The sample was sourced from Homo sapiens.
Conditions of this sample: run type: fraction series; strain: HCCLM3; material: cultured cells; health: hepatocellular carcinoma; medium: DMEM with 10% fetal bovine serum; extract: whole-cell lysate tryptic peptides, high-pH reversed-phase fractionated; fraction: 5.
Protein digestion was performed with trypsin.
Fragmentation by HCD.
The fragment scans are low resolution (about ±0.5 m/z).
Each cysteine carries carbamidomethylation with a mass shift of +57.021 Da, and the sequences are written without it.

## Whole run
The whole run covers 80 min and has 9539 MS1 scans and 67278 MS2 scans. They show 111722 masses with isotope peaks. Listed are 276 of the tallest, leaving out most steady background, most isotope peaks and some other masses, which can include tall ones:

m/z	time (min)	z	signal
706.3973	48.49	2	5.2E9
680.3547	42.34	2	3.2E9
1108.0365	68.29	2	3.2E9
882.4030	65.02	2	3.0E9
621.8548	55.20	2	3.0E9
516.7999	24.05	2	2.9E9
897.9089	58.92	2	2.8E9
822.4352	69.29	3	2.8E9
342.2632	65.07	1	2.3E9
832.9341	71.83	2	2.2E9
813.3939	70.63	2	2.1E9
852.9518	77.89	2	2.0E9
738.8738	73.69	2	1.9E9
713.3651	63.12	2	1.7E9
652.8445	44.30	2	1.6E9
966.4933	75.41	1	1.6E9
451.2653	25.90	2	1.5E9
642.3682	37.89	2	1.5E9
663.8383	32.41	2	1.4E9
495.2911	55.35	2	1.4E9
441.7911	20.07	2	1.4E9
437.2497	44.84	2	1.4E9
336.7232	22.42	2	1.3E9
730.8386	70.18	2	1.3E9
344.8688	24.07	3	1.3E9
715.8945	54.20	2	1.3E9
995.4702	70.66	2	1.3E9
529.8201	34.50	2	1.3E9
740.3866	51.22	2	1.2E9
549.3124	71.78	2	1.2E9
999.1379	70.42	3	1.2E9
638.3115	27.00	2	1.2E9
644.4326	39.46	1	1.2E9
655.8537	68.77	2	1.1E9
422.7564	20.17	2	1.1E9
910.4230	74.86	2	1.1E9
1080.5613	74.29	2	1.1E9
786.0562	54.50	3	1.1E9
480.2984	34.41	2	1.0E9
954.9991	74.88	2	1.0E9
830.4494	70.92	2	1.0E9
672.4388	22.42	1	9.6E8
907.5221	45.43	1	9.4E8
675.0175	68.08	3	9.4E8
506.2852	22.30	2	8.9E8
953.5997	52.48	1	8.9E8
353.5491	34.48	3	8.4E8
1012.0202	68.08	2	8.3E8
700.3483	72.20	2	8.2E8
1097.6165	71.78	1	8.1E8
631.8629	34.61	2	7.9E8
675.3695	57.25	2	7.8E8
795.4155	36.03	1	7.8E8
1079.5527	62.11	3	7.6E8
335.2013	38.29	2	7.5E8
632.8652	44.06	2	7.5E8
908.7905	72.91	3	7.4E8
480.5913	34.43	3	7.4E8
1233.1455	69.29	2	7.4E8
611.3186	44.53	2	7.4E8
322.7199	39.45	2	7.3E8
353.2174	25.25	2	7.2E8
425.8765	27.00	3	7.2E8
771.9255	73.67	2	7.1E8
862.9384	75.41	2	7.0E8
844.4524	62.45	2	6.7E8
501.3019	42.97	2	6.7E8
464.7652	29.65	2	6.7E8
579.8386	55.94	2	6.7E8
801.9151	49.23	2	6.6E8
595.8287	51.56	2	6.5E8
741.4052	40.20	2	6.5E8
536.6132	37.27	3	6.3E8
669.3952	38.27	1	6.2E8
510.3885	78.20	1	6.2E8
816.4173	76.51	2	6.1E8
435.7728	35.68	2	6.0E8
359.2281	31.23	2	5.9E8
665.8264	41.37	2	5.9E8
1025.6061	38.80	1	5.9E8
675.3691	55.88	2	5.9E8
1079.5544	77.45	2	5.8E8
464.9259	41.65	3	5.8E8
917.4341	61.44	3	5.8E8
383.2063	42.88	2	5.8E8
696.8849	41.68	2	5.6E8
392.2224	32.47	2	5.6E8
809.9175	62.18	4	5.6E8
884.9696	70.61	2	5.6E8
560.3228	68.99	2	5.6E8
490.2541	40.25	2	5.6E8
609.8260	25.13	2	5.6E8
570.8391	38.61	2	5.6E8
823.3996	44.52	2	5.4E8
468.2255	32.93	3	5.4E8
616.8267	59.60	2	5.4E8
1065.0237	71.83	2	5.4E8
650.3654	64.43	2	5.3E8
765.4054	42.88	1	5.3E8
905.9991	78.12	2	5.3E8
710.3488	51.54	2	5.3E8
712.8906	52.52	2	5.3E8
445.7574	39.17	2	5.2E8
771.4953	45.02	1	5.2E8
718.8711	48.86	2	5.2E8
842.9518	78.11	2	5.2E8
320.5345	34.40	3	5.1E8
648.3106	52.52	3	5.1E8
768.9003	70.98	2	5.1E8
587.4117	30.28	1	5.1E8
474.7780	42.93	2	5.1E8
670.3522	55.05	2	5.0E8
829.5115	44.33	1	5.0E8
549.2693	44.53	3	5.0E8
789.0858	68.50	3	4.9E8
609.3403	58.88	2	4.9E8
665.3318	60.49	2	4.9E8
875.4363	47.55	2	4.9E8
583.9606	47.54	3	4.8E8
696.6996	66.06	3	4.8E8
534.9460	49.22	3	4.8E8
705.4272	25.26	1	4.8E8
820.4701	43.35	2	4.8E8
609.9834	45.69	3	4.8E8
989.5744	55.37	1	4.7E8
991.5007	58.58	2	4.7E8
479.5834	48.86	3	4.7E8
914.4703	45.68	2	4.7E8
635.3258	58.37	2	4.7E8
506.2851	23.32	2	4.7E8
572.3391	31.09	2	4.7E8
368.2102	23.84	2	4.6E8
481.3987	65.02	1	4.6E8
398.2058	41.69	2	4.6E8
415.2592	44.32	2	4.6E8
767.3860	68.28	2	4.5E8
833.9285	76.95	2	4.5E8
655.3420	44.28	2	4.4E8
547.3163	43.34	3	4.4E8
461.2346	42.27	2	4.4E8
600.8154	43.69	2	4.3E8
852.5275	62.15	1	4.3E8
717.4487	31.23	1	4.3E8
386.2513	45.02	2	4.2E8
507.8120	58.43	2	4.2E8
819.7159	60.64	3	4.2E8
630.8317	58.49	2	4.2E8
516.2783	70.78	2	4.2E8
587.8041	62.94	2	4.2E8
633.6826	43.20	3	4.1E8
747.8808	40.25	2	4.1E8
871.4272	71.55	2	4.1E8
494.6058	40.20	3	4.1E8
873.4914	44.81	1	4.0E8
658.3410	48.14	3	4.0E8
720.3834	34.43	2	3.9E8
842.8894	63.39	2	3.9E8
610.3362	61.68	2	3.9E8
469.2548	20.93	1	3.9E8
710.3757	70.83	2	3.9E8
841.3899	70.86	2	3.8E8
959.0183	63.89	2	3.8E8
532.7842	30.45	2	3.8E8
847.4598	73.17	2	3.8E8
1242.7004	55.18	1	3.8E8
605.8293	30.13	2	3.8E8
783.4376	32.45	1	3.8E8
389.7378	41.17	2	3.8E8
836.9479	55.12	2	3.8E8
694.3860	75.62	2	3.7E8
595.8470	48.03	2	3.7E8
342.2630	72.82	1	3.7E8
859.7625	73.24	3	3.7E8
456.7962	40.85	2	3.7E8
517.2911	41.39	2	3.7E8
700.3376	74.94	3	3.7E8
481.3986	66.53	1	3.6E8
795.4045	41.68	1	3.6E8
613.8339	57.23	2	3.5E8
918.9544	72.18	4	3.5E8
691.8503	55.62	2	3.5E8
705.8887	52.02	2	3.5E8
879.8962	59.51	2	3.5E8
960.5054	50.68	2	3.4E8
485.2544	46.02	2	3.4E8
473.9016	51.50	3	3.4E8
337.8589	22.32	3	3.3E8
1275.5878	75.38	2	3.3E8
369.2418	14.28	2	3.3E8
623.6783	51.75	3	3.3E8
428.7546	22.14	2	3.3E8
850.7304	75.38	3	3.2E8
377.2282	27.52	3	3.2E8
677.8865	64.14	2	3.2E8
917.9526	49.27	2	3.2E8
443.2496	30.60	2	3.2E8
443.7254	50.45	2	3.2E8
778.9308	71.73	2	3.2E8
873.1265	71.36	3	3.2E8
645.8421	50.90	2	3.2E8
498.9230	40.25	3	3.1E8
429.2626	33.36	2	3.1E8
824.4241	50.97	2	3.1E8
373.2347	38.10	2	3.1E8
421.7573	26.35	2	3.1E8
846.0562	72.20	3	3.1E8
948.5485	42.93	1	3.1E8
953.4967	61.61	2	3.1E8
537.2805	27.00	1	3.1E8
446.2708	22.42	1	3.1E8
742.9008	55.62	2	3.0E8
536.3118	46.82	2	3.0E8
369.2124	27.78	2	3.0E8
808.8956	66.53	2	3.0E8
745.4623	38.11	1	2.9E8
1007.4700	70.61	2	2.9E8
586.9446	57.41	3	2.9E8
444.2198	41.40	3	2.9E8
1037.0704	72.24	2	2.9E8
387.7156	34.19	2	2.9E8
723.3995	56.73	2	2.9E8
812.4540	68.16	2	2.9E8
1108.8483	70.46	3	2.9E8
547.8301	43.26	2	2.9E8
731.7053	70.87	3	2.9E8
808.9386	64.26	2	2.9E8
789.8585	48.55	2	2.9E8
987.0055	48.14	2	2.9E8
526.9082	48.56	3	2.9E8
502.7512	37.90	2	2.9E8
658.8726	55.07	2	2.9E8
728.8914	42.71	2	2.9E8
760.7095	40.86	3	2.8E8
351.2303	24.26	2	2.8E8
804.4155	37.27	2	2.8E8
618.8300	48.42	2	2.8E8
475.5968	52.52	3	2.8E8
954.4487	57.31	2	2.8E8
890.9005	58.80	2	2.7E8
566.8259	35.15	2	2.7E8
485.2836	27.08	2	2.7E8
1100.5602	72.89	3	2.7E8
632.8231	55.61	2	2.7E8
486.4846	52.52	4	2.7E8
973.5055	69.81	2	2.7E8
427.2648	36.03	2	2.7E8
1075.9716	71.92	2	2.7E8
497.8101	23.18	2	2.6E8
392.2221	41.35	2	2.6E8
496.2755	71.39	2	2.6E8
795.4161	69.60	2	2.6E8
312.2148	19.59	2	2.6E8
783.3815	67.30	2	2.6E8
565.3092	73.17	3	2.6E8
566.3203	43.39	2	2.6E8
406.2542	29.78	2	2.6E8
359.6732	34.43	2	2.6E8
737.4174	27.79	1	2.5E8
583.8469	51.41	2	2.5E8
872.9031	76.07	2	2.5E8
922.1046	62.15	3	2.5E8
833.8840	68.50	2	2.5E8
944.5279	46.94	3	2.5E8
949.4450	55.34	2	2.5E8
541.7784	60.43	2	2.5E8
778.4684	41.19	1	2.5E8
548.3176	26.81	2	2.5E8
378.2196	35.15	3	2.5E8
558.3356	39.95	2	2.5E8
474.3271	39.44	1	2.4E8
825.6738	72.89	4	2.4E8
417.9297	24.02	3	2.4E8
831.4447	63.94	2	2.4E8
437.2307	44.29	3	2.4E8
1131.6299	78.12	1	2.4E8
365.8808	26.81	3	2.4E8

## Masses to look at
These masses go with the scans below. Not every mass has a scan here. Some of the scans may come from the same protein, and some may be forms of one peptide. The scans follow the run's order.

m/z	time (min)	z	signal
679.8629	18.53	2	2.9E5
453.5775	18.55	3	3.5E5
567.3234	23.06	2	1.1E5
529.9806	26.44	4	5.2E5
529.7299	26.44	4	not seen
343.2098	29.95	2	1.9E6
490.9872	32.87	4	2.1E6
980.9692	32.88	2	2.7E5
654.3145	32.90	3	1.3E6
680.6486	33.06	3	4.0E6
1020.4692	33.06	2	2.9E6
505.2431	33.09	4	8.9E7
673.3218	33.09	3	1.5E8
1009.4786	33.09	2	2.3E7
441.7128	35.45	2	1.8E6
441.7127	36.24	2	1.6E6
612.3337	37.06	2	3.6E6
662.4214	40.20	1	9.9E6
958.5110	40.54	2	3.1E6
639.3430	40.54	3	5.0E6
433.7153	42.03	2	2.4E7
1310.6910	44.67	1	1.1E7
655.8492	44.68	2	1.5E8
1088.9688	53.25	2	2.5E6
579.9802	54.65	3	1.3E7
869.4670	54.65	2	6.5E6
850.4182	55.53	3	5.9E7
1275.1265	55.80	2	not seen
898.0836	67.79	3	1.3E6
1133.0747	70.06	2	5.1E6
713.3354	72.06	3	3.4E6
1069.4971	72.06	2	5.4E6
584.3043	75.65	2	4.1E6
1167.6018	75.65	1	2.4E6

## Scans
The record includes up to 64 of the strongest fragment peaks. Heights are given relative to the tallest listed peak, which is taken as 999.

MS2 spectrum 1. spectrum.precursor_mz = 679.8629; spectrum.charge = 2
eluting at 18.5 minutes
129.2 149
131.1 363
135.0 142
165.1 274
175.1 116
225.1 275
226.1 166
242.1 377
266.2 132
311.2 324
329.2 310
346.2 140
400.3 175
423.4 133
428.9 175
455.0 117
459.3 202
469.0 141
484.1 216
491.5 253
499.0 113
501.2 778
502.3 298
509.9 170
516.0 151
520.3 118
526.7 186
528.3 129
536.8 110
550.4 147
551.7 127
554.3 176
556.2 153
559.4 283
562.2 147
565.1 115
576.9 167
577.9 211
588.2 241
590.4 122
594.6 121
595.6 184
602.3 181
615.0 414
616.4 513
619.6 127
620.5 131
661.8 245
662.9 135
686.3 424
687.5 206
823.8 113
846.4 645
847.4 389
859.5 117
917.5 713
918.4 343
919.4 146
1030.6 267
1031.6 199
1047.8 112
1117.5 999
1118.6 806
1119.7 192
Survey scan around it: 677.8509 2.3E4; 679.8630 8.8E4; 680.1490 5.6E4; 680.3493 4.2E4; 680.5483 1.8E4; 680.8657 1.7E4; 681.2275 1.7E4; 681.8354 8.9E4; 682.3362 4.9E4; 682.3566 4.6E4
Suggested sequence: LQSLACGKPTQR
Confidence: 99%
Source protein: Cullin-3 (CUL3, Q13618)
Explained peaks: 175.1 [y1], 225.1 [b2-NH3], 242.1 [b2], 311.2 [b3-H2O], 329.2 [b3], 459.3 [y8^2+], 501.2 [y4], 502.3 [y4 13C], 516.0 [y9^2+], 559.4 [y10^2+], 686.3 [y6], 687.5 [y6 13C], 846.4 [y7], 847.4 [y7 13C], 917.5 [y8], 918.4 [y8 13C], 1030.6 [y9], 1031.6 [y9 13C], 1117.5 [y10], 1118.6 [y10 13C]

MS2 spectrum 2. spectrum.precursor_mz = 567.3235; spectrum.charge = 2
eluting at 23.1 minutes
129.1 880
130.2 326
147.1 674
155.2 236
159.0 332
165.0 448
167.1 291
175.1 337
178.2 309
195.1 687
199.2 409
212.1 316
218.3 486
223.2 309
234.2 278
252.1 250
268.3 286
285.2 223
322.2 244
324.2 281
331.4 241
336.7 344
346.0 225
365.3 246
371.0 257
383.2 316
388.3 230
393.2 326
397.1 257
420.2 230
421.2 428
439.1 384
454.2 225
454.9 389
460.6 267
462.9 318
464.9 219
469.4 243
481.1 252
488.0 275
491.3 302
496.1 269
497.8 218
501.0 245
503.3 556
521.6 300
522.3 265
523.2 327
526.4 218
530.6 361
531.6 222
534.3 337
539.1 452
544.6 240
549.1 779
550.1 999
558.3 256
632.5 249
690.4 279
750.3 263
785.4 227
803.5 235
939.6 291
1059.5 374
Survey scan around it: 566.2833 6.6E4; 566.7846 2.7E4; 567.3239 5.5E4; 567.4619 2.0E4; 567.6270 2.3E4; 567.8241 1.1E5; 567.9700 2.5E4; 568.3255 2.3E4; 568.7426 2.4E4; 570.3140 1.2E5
Suggested sequence: GHGHLTSILAK
Confidence: 99%
Source protein: Ubinuclein-1 (UBN1, Q9NPG3)
Explained peaks: 129.1 [y1-H2O], 147.1 [y1], 167.1 [a2], 195.1 [b2], 218.3 [y2], 234.2 [b3-H2O], 252.1 [b3], 331.4 [y3], 539.1 [y10^2+], 558.3 [precursor-H2O^2+], 632.5 [y6], 690.4 [b7], 785.4 [b8-H2O], 803.5 [b8], 939.6 [y9]

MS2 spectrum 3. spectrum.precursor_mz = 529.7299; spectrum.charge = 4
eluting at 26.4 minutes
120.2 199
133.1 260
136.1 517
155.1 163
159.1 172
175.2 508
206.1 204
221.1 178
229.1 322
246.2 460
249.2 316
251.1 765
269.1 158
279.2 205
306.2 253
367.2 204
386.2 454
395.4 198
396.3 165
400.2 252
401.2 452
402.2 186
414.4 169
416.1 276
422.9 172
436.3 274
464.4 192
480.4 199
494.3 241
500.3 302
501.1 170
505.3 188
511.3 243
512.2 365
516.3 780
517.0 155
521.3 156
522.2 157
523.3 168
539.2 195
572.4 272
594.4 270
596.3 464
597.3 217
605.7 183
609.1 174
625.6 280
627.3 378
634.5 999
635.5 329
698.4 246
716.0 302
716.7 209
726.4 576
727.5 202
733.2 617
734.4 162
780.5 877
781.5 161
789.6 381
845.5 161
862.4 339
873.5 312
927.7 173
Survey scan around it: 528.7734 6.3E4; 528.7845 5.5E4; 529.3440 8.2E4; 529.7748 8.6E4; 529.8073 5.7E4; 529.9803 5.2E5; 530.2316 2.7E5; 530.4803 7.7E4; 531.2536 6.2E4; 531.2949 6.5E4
Suggested sequence: CLQHFYGPNHEHCFNR
Confidence: 99%
Source protein: Hepatocyte growth factor receptor (MET, P08581)
Explained peaks: 120.2 [immonium F], 133.1 [a1], 136.1 [immonium Y], 175.2 [y1], 246.2 [a2], 367.2 [y5^2+], 436.3 [y3], 500.3 [y7^2+], 511.3 [a4], 522.2 [b4-NH3], 539.2 [b4], 596.3 [y4], 597.3 [y4 13C], 605.7 [y9^2+], 634.5 [y10^2+], 716.0 [y11^2+], 733.2 [y5], 734.4 [y5 13C], 789.6 [y12^2+], 862.4 [y6]

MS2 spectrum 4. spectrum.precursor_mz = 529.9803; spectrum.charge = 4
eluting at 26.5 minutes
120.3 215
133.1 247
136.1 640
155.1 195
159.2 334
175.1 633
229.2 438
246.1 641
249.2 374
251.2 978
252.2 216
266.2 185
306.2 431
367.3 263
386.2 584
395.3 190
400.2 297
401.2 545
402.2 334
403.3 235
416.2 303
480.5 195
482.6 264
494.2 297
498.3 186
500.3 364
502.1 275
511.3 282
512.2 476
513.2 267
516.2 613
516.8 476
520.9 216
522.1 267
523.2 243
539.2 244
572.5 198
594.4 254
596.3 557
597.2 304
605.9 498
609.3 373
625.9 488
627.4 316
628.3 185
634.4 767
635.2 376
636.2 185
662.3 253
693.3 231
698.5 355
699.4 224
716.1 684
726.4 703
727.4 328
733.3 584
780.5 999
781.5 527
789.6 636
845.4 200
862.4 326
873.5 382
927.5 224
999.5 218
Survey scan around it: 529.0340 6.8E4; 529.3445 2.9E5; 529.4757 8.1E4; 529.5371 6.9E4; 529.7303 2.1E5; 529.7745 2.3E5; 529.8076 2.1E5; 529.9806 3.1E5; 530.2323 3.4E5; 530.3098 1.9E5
Suggested sequence: CLQHFYGPNHEHCFNR via the M+1 peak
Confidence: 99%
Source protein: Hepatocyte growth factor receptor (MET, P08581)
Explained peaks: 120.3 [immonium F], 133.1 [a1], 136.1 [immonium Y], 175.1 [y1], 246.1 [a2], 367.3 [y5^2+], 511.3 [a4], 522.1 [b4-NH3], 539.2 [b4], 572.5 [y13^3+], 596.3 [y4], 605.9 [y9^2+], 634.4 [y10^2+], 716.1 [y11^2+], 733.3 [y5], 789.6 [y12^2+], 845.4 [y6-NH3], 862.4 [y6], 999.5 [y7]

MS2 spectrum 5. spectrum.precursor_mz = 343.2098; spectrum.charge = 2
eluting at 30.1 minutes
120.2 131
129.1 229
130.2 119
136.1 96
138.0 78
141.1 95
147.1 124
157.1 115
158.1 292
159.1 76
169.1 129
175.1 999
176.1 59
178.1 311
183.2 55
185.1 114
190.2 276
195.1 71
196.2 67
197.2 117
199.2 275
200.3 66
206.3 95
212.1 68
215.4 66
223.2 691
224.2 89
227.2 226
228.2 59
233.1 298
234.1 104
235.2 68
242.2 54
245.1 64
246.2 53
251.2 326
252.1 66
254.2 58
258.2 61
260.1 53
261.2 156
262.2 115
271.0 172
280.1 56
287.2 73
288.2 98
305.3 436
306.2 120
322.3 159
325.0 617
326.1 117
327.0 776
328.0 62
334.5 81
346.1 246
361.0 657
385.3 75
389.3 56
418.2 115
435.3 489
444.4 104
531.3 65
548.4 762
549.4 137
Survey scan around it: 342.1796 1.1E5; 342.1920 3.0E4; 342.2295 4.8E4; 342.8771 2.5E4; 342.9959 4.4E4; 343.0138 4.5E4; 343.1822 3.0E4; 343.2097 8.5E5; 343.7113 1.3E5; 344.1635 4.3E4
Suggested sequence: unassigned

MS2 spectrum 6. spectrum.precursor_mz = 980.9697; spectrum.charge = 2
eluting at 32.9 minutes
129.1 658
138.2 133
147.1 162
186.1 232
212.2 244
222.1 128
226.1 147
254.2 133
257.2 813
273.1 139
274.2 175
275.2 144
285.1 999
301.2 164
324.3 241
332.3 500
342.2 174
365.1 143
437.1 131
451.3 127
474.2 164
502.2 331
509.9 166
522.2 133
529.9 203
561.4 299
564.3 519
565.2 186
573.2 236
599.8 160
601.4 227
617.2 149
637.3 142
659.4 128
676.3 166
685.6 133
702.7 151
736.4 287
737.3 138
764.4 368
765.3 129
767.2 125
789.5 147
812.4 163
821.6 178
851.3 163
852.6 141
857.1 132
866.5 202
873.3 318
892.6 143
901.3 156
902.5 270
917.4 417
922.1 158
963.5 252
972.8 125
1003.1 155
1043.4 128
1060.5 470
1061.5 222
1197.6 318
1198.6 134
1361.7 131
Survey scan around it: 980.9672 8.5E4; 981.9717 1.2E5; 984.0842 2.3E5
Suggested sequence: HFGCVYHGTLLDNDGKK
Confidence: 99%
Source protein: Hepatocyte growth factor receptor (MET, P08581)
Explained peaks: 129.1 [y1-H2O], 147.1 [y1], 257.2 [a2], 285.1 [b2], 324.3 [b3-H2O], 332.3 [y3], 342.2 [b3], 474.2 [a4], 502.2 [b4], 561.4 [y5], 601.4 [b5], 659.4 [y6-NH3], 676.3 [y6], 736.4 [a6], 764.4 [b6], 765.3 [b6 13C], 789.5 [y7], 873.3 [a7], 901.3 [b7], 902.5 [y8], 1060.5 [y10], 1061.5 [y10 13C], 1197.6 [y11], 1198.6 [y11 13C]

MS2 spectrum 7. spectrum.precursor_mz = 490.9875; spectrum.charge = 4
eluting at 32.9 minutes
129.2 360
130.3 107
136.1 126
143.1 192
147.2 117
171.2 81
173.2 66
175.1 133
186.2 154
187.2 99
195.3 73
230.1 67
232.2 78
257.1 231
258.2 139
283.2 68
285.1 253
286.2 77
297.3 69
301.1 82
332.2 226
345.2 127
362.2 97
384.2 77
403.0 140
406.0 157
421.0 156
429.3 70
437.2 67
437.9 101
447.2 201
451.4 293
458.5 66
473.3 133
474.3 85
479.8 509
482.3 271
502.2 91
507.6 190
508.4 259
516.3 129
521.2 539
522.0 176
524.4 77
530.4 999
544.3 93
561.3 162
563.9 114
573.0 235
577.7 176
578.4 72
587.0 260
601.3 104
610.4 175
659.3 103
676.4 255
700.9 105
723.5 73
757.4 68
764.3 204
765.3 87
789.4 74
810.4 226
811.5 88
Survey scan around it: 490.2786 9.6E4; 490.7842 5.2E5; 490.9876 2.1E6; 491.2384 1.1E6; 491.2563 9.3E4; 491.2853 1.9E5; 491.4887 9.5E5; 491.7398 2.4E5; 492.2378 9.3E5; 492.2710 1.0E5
The same neutral mass as scan 6, in a different charge state and at about the same time. The peaks in common include scan 6's b2, b5, b6, y1, y3, y5, y6 and y7.
Suggested sequence: HFGCVYHGTLLDNDGKK
Confidence: 99%
Source protein: Hepatocyte growth factor receptor (MET, P08581)
Explained peaks: 129.2 [y1-H2O], 136.1 [immonium Y], 143.1 [b2^2+], 147.2 [y1], 257.1 [a2 or y2-H2O], 285.1 [b2], 301.1 [b5^2+], 332.2 [y3], 447.2 [y4], 479.8 [b8^2+], 502.2 [b4 or y9^2+], 521.2 [b9-H2O^2+], 530.4 [b9^2+], 561.3 [y5], 577.7 [b10-H2O^2+], 587.0 [b10^2+], 601.3 [b5], 659.3 [y6-NH3], 676.4 [y6], 700.9 [b12^2+], 764.3 [b6], 765.3 [b6 13C], 789.4 [y7], 810.4 [y14^2+]

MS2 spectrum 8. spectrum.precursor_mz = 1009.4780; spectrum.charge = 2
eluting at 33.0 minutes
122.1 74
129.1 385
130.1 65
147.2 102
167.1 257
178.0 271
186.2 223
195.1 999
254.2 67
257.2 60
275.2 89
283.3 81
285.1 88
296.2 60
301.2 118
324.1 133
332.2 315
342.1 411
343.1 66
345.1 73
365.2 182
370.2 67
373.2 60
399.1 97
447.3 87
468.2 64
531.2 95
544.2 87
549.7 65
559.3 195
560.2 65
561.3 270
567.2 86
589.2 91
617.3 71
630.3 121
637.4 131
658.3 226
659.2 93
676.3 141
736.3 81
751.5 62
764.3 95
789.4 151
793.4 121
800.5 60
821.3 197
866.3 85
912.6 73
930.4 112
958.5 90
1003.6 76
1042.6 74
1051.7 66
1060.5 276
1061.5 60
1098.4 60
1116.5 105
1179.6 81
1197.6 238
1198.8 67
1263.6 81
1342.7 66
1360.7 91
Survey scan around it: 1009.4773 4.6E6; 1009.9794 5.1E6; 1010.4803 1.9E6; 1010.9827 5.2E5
Compared with scan 6, the neutral mass is about 57.02 Da heavier. The peaks in common include scan 6's y1, y3, y5, y6, y7, y10 and y11. Moved by the same mass: that scan's b2 to 342.1 (b3 here), b3 to 399.1 (b4 here), b4 to 559.3 (b5 here), b5 to 658.3 (b6 here), b6 to 821.3 (b7 here).
Suggested sequence: GHFGCVYHGTLLDNDGKK
Confidence: 99%
Source protein: Hepatocyte growth factor receptor (MET, P08581)
Explained peaks: 129.1 [y1-H2O], 147.2 [y1], 167.1 [a2], 178.0 [b2-NH3], 195.1 [b2], 257.2 [y2-H2O], 275.2 [y2], 324.1 [b3-H2O], 332.2 [y3], 342.1 [b3], 399.1 [b4], 447.3 [y4], 531.2 [a5], 544.2 [y5-NH3], 559.3 [b5], 560.2 [b5 13C], 561.3 [y5], 630.3 [a6], 658.3 [b6], 659.2 [b6 13C], 676.3 [y6], 789.4 [y7], 793.4 [a7], 821.3 [b7], 912.6 [y16^2+], 930.4 [a8], 958.5 [b8], 1003.6 [y9], 1042.6 [y10-H2O], 1060.5 [y10], 1061.5 [y10 13C], 1098.4 [b10-H2O], 1116.5 [b10], 1179.6 [y11-H2O], 1197.6 [y11], 1198.8 [y11 13C], 1360.7 [y12]

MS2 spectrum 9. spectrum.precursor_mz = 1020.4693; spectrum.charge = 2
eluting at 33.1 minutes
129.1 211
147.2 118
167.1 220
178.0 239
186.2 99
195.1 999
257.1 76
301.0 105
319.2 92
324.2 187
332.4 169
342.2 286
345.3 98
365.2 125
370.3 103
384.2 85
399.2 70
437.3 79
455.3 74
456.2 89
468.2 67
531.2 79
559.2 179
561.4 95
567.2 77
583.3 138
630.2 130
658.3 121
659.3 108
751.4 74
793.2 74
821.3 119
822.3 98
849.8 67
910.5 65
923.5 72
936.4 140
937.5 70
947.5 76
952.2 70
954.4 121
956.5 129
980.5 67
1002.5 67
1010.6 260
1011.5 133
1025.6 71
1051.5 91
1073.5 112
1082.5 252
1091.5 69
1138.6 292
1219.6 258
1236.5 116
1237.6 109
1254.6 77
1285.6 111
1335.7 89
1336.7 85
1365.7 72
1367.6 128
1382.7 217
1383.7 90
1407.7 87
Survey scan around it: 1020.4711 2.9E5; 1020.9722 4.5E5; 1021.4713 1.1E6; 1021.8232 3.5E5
Against scan 8, the neutral mass is about 21.98 Da heavier. The peaks in common include scan 8's b2, b3, b4, b5, b6, b7, y1 and y5. Shifted by that mass, divided by the ion's charge: that scan's y9 to 1025.6, y10 to 1082.5, y11 to 1219.6, y12 to 1382.7, y16^2+ to 923.5.
Suggested sequence: GHFGCVYHGTLLDNDGKK with a sodium ion in place of a proton (+21.982 Da); the site is not settled
Confidence: 90%
Source protein: Hepatocyte growth factor receptor (MET, P08581)
Explained peaks: 129.1 [y1-H2O], 147.2 [y1], 167.1 [a2], 178.0 [b2-NH3], 195.1 [b2], 257.1 [y2-H2O], 324.2 [b3-H2O], 342.2 [b3], 399.2 [b4], 531.2 [a5], 559.2 [b5], 561.4 [y5], 630.2 [a6], 658.3 [b6], 821.3 [b7], 849.8 [y15^2+], 923.5 [y16^2+], 947.5 [b17^2+], 1025.6 [y9], 1082.5 [y10], 1219.6 [y11], 1365.7 [y12-NH3], 1382.7 [y12], 1383.7 [y12 13C]

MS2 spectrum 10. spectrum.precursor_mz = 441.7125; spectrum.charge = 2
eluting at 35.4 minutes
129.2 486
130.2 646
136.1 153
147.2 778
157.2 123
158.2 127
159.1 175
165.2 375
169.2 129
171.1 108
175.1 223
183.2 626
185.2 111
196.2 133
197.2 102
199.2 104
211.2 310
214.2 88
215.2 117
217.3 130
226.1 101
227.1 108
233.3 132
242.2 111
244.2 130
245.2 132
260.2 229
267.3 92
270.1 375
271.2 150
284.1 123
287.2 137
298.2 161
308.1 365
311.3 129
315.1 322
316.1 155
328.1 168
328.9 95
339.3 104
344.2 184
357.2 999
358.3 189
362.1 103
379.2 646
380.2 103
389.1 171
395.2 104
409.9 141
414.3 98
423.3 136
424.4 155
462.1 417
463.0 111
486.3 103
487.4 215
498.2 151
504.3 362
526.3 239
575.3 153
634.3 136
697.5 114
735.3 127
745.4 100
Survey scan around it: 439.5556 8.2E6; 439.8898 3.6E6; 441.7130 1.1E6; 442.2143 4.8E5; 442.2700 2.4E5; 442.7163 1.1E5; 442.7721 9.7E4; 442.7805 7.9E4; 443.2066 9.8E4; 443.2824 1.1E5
Suggested sequence: M[+15.9949]CAFPIK
Confidence: 99%
Source protein: Hepatocyte growth factor receptor (MET, P08581)
Explained peaks: 147.2 [y1], 242.2 [y2-H2O], 260.2 [y2], 308.1 [b2], 339.3 [y3-H2O], 357.2 [y3], 358.3 [y3 13C], 379.2 [b3], 380.2 [b3 13C], 504.3 [y4], 575.3 [y5], 735.3 [y6]

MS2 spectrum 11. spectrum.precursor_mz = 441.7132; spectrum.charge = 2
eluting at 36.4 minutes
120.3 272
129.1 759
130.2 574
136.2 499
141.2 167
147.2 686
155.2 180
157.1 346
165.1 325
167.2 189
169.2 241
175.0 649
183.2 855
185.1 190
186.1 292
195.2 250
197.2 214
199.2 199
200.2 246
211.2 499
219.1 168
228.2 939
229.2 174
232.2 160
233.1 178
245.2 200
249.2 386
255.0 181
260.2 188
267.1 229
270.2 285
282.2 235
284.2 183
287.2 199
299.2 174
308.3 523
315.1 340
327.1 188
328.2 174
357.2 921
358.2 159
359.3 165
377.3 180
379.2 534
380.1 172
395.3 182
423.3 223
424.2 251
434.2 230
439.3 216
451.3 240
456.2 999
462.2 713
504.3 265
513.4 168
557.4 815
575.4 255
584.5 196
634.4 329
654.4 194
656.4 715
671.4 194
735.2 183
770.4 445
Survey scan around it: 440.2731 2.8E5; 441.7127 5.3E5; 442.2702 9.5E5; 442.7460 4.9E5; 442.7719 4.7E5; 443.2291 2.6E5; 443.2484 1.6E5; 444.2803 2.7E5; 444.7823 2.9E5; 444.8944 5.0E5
The same precursor as scan 10. Shared peaks include scan 10's b3, y1, y2, y3, y4 and y5.
Suggested sequence: M[+15.9949]CAFPIK
Confidence: 99%
Source protein: Hepatocyte growth factor receptor (MET, P08581)
Explained peaks: 129.1 [y1-H2O], 147.2 [y1], 260.2 [y2], 357.2 [y3], 358.2 [y3 13C], 379.2 [b3], 380.1 [b3 13C], 504.3 [y4], 575.4 [y5]

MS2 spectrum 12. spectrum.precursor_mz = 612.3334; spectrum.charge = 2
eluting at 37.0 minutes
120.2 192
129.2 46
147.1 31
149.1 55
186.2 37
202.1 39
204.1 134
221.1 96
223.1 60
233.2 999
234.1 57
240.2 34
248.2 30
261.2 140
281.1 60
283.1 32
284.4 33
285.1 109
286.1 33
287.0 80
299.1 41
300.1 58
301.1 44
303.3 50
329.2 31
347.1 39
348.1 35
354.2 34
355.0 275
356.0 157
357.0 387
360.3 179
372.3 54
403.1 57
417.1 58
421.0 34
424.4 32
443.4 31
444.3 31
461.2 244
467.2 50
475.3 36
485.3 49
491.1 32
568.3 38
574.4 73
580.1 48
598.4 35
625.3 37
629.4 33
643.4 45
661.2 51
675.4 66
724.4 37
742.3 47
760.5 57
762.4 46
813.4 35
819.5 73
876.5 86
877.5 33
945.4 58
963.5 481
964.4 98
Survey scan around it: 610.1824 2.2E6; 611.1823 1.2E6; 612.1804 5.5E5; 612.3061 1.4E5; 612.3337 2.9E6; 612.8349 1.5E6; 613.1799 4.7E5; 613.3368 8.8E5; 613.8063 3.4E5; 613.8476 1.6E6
Suggested sequence: FISGGSTITGVGK
Confidence: 99%
Source protein: Hepatocyte growth factor receptor (MET, P08581)
Explained peaks: 129.2 [y1-H2O], 147.1 [y1], 186.2 [y2-H2O], 204.1 [y2], 233.2 [a2], 261.2 [b2], 285.1 [y3-H2O], 303.3 [y3], 360.3 [y4], 461.2 [y5], 574.4 [y6], 675.4 [y7], 762.4 [y8], 819.5 [y9], 876.5 [y10], 877.5 [y10 13C], 945.4 [y11-H2O], 963.5 [y11], 964.4 [y11 13C]

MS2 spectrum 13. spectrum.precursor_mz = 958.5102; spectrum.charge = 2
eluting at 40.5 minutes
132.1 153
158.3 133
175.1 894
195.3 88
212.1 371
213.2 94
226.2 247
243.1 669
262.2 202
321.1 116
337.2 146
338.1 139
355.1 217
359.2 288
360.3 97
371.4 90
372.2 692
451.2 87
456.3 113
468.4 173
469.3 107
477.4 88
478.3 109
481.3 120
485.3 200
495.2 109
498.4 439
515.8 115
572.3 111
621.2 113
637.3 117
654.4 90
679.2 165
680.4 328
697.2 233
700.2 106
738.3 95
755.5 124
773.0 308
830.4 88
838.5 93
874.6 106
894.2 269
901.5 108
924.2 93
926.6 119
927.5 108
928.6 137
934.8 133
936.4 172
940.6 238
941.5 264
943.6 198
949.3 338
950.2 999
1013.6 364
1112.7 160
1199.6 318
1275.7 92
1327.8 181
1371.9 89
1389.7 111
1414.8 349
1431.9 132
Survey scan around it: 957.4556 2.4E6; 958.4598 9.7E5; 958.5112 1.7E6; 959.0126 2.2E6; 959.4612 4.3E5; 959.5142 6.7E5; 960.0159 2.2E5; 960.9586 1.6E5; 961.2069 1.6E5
Suggested sequence: NQELSQSVSSTTRPLLR
Confidence: 99%
Source protein: TATA element modulatory factor (TMF1, P82094)
Explained peaks: 175.1 [y1], 226.2 [b2-NH3], 243.1 [b2], 355.1 [b3-NH3], 372.2 [b3], 468.4 [b4-NH3], 481.3 [y4-NH3], 485.3 [b4], 498.4 [y4], 515.8 [y9^2+], 572.3 [b5], 654.4 [y5], 700.2 [b6], 755.5 [y6], 773.0 [y14^2+], 901.5 [y16^2+], 926.6 [y8-NH3], 943.6 [y8], 949.3 [precursor-H2O^2+], 1013.6 [y9-NH3], 1112.7 [y10-NH3], 1327.8 [y12-NH3], 1414.8 [y13-NH3], 1431.9 [y13]

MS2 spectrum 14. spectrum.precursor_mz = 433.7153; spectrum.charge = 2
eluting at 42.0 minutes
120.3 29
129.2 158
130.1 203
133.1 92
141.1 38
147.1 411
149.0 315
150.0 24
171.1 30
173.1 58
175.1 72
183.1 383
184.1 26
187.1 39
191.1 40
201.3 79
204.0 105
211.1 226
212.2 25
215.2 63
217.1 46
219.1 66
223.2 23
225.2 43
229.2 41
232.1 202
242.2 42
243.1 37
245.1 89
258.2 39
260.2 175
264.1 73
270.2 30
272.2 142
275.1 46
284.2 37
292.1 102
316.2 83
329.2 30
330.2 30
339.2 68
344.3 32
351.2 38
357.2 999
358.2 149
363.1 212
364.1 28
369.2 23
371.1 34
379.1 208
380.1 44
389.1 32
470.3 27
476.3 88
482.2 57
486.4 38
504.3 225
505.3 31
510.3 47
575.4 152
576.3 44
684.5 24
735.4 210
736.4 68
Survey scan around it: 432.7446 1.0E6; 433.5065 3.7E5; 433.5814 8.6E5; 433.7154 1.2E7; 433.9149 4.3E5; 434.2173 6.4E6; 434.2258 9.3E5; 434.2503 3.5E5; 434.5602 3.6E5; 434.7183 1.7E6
Compared with scan 10, the neutral mass is about 15.99 Da lighter. The peaks in common include that scan's y1, y2, y3, y4, y5 and y6. Moved by the same mass: that scan's b2 to 292.1, b3 to 363.1.
Suggested sequence: MCAFPIK
Confidence: 99%
Source protein: Hepatocyte growth factor receptor (MET, P08581)
Explained peaks: 129.2 [y1-H2O], 130.1 [y1-NH3], 147.1 [y1], 242.2 [y2-H2O], 260.2 [y2], 264.1 [a2], 292.1 [b2], 339.2 [y3-H2O], 357.2 [y3], 358.2 [y3 13C], 363.1 [b3], 364.1 [b3 13C], 482.2 [a4], 504.3 [y4], 505.3 [y4 13C], 510.3 [b4], 575.4 [y5], 576.3 [y5 13C], 735.4 [y6], 736.4 [y6 13C]

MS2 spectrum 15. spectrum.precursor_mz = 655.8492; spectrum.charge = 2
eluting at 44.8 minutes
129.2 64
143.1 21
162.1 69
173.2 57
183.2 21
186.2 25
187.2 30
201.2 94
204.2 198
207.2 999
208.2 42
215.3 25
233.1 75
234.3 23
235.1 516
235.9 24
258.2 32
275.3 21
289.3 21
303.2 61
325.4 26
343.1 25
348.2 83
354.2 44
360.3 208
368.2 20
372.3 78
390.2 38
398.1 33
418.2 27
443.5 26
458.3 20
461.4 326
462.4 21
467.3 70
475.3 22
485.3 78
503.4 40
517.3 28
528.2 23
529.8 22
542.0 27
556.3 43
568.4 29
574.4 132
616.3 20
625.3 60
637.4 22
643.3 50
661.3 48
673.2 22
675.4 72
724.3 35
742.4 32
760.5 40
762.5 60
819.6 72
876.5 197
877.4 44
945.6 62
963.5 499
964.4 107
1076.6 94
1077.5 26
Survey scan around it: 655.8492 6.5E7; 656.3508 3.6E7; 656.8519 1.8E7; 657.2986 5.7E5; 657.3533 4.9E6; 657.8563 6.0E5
Against scan 12, this peptide measures about 87.03 Da heavier. Shared peaks include scan 12's y4, y5, y6, y7, y8, y9, y10 and y11. Shifted by that mass: scan 12's b2 to 348.2 (b3 here).
Suggested sequence: SFISGGSTITGVGK
Confidence: 99%
Source protein: Hepatocyte growth factor receptor (MET, P08581)
Explained peaks: 129.2 [y1-H2O], 186.2 [y2-H2O], 187.2 [y2-NH3], 204.2 [y2], 207.2 [a2], 235.1 [b2], 303.2 [y3], 348.2 [b3], 360.3 [y4], 461.4 [y5], 462.4 [y5 13C], 574.4 [y6], 675.4 [y7], 762.5 [y8], 819.6 [y9], 876.5 [y10], 877.4 [y10 13C], 945.6 [y11-H2O], 963.5 [y11], 964.4 [y11 13C], 1076.6 [y12], 1077.5 [y12 13C]

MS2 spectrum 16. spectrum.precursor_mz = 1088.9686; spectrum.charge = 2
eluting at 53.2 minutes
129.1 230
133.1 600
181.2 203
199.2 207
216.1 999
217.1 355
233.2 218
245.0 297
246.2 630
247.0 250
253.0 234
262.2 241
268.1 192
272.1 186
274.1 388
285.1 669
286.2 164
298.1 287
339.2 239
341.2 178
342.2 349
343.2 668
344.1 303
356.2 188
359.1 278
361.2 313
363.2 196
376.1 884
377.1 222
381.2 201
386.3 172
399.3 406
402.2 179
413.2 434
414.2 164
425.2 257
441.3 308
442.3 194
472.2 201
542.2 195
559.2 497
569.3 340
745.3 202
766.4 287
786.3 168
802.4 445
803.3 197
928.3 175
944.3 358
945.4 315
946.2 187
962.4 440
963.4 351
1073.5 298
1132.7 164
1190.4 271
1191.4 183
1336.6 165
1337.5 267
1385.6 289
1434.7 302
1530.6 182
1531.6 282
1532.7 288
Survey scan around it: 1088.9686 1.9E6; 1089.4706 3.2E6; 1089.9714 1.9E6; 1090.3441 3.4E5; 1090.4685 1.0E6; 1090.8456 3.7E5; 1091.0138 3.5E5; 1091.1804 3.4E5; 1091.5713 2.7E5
Suggested sequence: SQCLSAPPFVQCGWCHDK
Confidence: 99%
Source protein: Hepatocyte growth factor receptor (MET, P08581)
Explained peaks: 129.1 [y1-H2O], 199.2 [b2-NH3], 216.1 [b2], 245.0 [y2-NH3], 262.2 [y2], 359.1 [b3-NH3], 376.1 [b3], 377.1 [b3 13C], 381.2 [y3-H2O], 399.3 [y3], 472.2 [b4-NH3], 542.2 [y4-NH3], 559.2 [y4], 745.3 [y5], 802.4 [y6], 803.3 [y6 13C], 944.3 [y7-H2O], 962.4 [y7], 1073.5 [y8-NH3], 1336.6 [y10], 1530.6 [y12]

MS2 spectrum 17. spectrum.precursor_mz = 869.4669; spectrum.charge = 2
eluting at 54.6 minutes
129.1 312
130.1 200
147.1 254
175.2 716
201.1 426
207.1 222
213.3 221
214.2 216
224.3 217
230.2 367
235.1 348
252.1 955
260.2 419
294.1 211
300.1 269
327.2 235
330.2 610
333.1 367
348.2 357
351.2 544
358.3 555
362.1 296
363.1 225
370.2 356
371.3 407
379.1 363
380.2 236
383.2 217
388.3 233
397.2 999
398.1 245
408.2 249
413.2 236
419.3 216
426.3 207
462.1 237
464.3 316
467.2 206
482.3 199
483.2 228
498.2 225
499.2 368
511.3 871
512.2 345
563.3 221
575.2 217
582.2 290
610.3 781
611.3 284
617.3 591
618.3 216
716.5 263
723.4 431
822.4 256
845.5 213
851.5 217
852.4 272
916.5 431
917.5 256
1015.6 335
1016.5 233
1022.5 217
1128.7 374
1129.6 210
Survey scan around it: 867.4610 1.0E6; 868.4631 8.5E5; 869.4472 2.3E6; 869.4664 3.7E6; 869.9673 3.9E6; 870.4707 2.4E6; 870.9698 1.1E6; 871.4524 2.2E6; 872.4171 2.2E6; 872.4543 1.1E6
Suggested sequence: MQHNVLVAEVTQQLK
Confidence: 99%
Source protein: Cullin-3 (CUL3, Q13618)
Explained peaks: 129.1 [y1-H2O], 147.1 [y1], 260.2 [y2 or b2], 370.2 [y3-H2O], 379.1 [b3-H2O], 388.3 [y3], 397.2 [b3], 398.1 [b3 13C], 483.2 [a4], 498.2 [y4-H2O], 511.3 [b4], 512.2 [b4 13C], 582.2 [a5], 610.3 [b5], 611.3 [b5 13C], 617.3 [y5], 618.3 [y5 13C], 716.5 [y6], 723.4 [b6], 822.4 [b7], 845.5 [y7], 916.5 [y8], 917.5 [y8 13C], 1015.6 [y9], 1016.5 [y9 13C], 1022.5 [b9], 1128.7 [y10], 1129.6 [y10 13C]

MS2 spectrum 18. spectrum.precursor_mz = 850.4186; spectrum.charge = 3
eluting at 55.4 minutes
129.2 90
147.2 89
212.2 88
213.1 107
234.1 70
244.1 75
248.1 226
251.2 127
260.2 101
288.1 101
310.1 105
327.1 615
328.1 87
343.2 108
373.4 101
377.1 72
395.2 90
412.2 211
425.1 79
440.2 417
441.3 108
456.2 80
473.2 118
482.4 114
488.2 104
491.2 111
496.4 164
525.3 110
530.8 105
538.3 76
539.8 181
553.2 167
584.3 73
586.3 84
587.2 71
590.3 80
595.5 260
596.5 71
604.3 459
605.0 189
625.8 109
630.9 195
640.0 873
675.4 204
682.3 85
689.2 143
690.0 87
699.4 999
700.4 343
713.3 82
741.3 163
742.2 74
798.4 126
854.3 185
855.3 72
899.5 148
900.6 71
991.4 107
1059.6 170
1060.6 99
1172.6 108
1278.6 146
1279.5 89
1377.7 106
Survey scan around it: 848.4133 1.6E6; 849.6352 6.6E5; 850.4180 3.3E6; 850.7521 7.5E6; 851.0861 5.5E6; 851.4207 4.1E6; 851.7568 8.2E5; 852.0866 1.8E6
Suggested sequence: SCENIHLHSEAVLCTVPNDLLK
Confidence: 99%
Source protein: Hepatocyte growth factor receptor (MET, P08581)
Explained peaks: 129.2 [y1-H2O], 147.2 [y1], 248.1 [b2], 260.2 [y2], 373.4 [y3], 377.1 [b3], 473.2 [b4-H2O], 488.2 [y4], 491.2 [b4], 496.4 [b8^2+], 539.8 [b9^2+], 584.3 [y5-H2O], 586.3 [b5-H2O], 604.3 [b5], 630.9 [b11-H2O^2+], 640.0 [b11^2+], 682.3 [y6-NH3], 689.2 [b12^2+], 699.4 [y6], 700.4 [y6 13C], 713.3 [a6], 741.3 [b6], 742.2 [b6 13C], 798.4 [y7], 854.3 [b7], 855.3 [b7 13C], 899.5 [y8], 900.6 [y8 13C], 991.4 [b8], 1059.6 [y9], 1060.6 [y9 13C], 1172.6 [y10], 1278.6 [b11], 1279.5 [b11 13C], 1377.7 [b12]

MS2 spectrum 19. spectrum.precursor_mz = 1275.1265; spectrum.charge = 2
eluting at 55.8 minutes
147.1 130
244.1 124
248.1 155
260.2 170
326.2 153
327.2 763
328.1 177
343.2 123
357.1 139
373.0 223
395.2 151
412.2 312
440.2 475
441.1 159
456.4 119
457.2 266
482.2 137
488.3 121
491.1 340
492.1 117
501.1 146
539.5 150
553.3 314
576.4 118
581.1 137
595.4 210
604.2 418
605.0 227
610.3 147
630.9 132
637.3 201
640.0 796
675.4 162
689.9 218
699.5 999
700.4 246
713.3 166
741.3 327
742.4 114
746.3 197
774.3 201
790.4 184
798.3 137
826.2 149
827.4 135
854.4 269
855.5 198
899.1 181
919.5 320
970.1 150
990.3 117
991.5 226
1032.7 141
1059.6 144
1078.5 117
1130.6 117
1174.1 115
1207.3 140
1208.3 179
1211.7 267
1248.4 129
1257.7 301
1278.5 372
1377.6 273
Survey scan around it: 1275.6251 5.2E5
Same neutral mass as scan 18, at another charge and at about the same time. Recurring here: scan 18's b11, b11^2+, b12, y1, y2, y4, y6 and y9.
Suggested sequence: SCENIHLHSEAVLCTVPNDLLK
Confidence: 99%
Source protein: Hepatocyte growth factor receptor (MET, P08581)
Explained peaks: 147.1 [y1], 248.1 [b2], 260.2 [y2], 488.3 [y4], 491.1 [b4], 492.1 [b4 13C], 604.2 [b5], 640.0 [b11^2+], 699.5 [y6], 700.4 [y6 13C], 713.3 [a6], 741.3 [b6], 742.4 [b6 13C], 854.4 [b7], 991.5 [b8], 1059.6 [y9], 1078.5 [b9], 1278.5 [b11], 1377.6 [b12]

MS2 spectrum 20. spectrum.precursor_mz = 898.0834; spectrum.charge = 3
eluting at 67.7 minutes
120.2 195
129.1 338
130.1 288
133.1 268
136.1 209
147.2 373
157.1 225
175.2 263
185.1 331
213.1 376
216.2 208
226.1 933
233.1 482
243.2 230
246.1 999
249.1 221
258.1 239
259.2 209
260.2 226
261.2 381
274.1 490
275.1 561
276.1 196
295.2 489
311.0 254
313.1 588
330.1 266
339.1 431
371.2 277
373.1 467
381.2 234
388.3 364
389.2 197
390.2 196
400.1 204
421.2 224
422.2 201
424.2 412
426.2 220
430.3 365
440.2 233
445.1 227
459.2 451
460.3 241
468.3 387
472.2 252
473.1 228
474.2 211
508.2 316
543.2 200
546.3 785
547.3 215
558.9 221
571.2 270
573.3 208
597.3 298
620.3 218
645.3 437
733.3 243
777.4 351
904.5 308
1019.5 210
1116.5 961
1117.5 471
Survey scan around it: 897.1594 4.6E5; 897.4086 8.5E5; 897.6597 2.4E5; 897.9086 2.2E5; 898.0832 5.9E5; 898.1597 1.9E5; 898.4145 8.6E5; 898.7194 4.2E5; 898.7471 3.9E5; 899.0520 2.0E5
Suggested sequence: CIFSPQIEEPSQCPDCVVSALGAK
Confidence: 99%
Source protein: Hepatocyte growth factor receptor (MET, P08581)
Explained peaks: 133.1 [a1], 147.2 [y1], 246.1 [a2], 258.1 [y3-NH3], 274.1 [b2], 275.1 [y3], 371.2 [y4-NH3], 388.3 [y4], 421.2 [b3], 459.2 [y5], 508.2 [b4], 546.3 [y6], 547.3 [y6 13C], 558.9 [y11^2+], 645.3 [y7], 733.3 [b6], 904.5 [y9], 1019.5 [y10], 1116.5 [y11]

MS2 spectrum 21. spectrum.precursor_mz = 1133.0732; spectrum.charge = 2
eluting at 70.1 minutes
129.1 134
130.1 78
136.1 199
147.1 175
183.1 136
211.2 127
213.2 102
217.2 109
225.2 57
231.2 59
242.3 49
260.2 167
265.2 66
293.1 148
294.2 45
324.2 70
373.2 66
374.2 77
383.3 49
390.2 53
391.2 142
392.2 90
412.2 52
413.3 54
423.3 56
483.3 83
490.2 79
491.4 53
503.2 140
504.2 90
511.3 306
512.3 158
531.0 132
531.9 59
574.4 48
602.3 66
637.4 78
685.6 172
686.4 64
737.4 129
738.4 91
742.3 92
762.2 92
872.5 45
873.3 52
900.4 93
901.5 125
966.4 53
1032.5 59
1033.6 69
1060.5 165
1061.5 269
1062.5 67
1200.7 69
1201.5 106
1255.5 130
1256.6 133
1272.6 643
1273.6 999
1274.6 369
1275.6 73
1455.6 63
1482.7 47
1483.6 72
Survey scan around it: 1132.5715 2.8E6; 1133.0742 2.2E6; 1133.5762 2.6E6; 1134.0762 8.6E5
Suggested sequence: RLLQPEYCPDPLYEVMLK via the M+1 peak
Confidence: 95%
Source protein: Hepatocyte growth factor receptor (MET, P08581)
Explained peaks: 129.1 [a1 or y1-H2O], 136.1 [immonium Y], 147.1 [y1], 260.2 [y2], 373.2 [y3-H2O], 374.2 [y3-NH3], 383.3 [b3], 391.2 [y3], 483.3 [a4], 490.2 [y4], 511.3 [b4], 602.3 [y5-NH3], 737.4 [b6], 872.5 [a7], 900.4 [b7], 1032.5 [a8], 1060.5 [b8], 1255.5 [b10-NH3], 1272.6 [b10], 1482.7 [b12]

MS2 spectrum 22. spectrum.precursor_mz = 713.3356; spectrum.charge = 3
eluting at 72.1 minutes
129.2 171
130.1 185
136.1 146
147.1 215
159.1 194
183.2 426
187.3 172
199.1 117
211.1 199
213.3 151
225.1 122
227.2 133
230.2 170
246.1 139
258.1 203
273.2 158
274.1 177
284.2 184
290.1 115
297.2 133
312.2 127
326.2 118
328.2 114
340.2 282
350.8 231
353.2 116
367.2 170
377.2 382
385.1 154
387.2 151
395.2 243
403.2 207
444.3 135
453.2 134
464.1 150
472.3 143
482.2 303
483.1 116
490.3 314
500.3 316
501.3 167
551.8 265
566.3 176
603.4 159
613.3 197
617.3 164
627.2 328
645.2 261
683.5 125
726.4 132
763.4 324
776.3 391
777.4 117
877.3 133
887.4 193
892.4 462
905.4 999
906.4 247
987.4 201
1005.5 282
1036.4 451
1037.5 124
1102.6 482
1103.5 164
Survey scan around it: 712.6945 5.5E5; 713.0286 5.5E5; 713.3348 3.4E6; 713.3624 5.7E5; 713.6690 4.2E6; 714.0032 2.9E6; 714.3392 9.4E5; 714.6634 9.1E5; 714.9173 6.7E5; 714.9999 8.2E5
Suggested sequence: SGLHSYMEMPLECILTEK
Confidence: 99%
Source protein: Hepatocyte growth factor receptor (MET, P08581)
Explained peaks: 130.1 [y1-NH3], 136.1 [immonium Y], 147.1 [y1], 230.2 [a3], 258.1 [b3], 367.2 [a4], 377.2 [y3], 395.2 [b4], 453.2 [b8^2+], 472.3 [y4-H2O], 482.2 [b5], 483.1 [b5 13C], 490.3 [y4], 551.8 [y9^2+], 603.4 [y5], 617.3 [y10^2+ or a6], 645.2 [b6], 763.4 [y6], 776.3 [b7], 777.4 [b7 13C], 877.3 [a8], 887.4 [b8-H2O], 892.4 [y7], 905.4 [b8], 906.4 [b8 13C], 987.4 [b17-H2O^2+ or y8-H2O], 1005.5 [y8], 1036.4 [b9], 1037.5 [b9 13C], 1102.6 [y9], 1103.5 [y9 13C]

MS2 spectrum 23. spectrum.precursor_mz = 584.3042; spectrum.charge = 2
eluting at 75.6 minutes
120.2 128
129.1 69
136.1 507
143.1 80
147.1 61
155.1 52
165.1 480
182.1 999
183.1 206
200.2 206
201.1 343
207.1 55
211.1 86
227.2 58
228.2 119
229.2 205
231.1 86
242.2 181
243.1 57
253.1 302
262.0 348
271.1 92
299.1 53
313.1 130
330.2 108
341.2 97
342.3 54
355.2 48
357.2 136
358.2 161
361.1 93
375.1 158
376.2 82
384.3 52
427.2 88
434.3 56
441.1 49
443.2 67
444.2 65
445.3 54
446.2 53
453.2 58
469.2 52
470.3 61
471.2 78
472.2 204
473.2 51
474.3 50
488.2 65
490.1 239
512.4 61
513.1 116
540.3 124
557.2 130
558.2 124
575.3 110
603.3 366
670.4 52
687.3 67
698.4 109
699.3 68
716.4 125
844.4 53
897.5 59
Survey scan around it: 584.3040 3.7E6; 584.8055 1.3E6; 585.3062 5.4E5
Suggested sequence: EVFNILQAAY
Confidence: 99%
Source protein: Hepatocyte growth factor receptor (MET, P08581)
Explained peaks: 136.1 [immonium Y], 165.1 [y1-NH3], 182.1 [y1], 201.1 [a2], 211.1 [b2-H2O], 229.2 [b2], 253.1 [y2], 358.2 [b3-H2O], 376.2 [b3], 434.3 [y4-H2O], 472.2 [b4-H2O], 490.1 [b4], 603.3 [b5], 698.4 [b6-H2O], 716.4 [b6], 844.4 [b7], 897.5 [b8-H2O]

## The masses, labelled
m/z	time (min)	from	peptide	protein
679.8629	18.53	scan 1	LQSLACGKPTQR	CUL3
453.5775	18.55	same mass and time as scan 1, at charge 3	LQSLACGKPTQR	CUL3
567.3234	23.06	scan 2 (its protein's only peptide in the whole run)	GHGHLTSILAK	UBN1 (rests on one peptide)
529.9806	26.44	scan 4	CLQHFYGPNHEHCFNR via the M+1 peak	MET
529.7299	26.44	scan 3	CLQHFYGPNHEHCFNR	MET
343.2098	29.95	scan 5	not assigned	-
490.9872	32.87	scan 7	HFGCVYHGTLLDNDGKK	MET
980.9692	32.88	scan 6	HFGCVYHGTLLDNDGKK	MET
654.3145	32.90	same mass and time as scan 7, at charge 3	HFGCVYHGTLLDNDGKK	MET
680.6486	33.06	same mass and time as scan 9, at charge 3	GHFGCVYHGTLLDNDGKK and a sodium ion in place of a proton (+21.982 Da), position not fixed by the fragments	MET
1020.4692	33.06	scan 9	GHFGCVYHGTLLDNDGKK plus a sodium ion in place of a proton (+21.982 Da), site not determined	MET
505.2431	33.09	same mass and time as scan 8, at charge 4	GHFGCVYHGTLLDNDGKK	MET
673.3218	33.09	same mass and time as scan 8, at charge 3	GHFGCVYHGTLLDNDGKK	MET
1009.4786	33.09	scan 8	GHFGCVYHGTLLDNDGKK	MET
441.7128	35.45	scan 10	M[+15.9949]CAFPIK	MET
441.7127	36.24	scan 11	M[+15.9949]CAFPIK	MET
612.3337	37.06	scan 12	FISGGSTITGVGK	MET
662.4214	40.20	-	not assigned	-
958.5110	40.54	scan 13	NQELSQSVSSTTRPLLR	TMF1
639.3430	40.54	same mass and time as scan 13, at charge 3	NQELSQSVSSTTRPLLR	TMF1
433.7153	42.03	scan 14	MCAFPIK	MET
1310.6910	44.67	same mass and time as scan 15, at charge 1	SFISGGSTITGVGK	MET
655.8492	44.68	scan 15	SFISGGSTITGVGK	MET
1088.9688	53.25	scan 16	SQCLSAPPFVQCGWCHDK	MET
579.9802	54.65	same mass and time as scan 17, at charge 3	MQHNVLVAEVTQQLK	CUL3
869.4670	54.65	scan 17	MQHNVLVAEVTQQLK	CUL3
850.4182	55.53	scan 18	SCENIHLHSEAVLCTVPNDLLK	MET
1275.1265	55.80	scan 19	SCENIHLHSEAVLCTVPNDLLK	MET
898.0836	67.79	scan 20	CIFSPQIEEPSQCPDCVVSALGAK	MET
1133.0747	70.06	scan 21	RLLQPEYCPDPLYEVMLK via the M+1 peak	MET
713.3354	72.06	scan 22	SGLHSYMEMPLECILTEK	MET
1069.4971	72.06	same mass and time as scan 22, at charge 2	SGLHSYMEMPLECILTEK	MET
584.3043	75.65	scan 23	EVFNILQAAY	MET
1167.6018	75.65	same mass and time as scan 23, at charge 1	EVFNILQAAY	MET

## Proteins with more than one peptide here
- Scans 1 and 17: 2 peptides of Cullin-3 (CUL3, Q13618). These scans cover residues 631-642 and 717-731 of its 768 residues.
- Scans 3, 4, 6, 7, 8, 9, 10, 11, 12, 14, 15, 16, 18, 19, 20, 21, 22 and 23: 12 peptides of Hepatocyte growth factor receptor (MET, P08581). These scans cover residues 160-183, 286-303, 312-321, 362-368, 385-400, 527-544, 752-765, 881-902, 1087-1104 and 1301-1318 of its 1390 residues.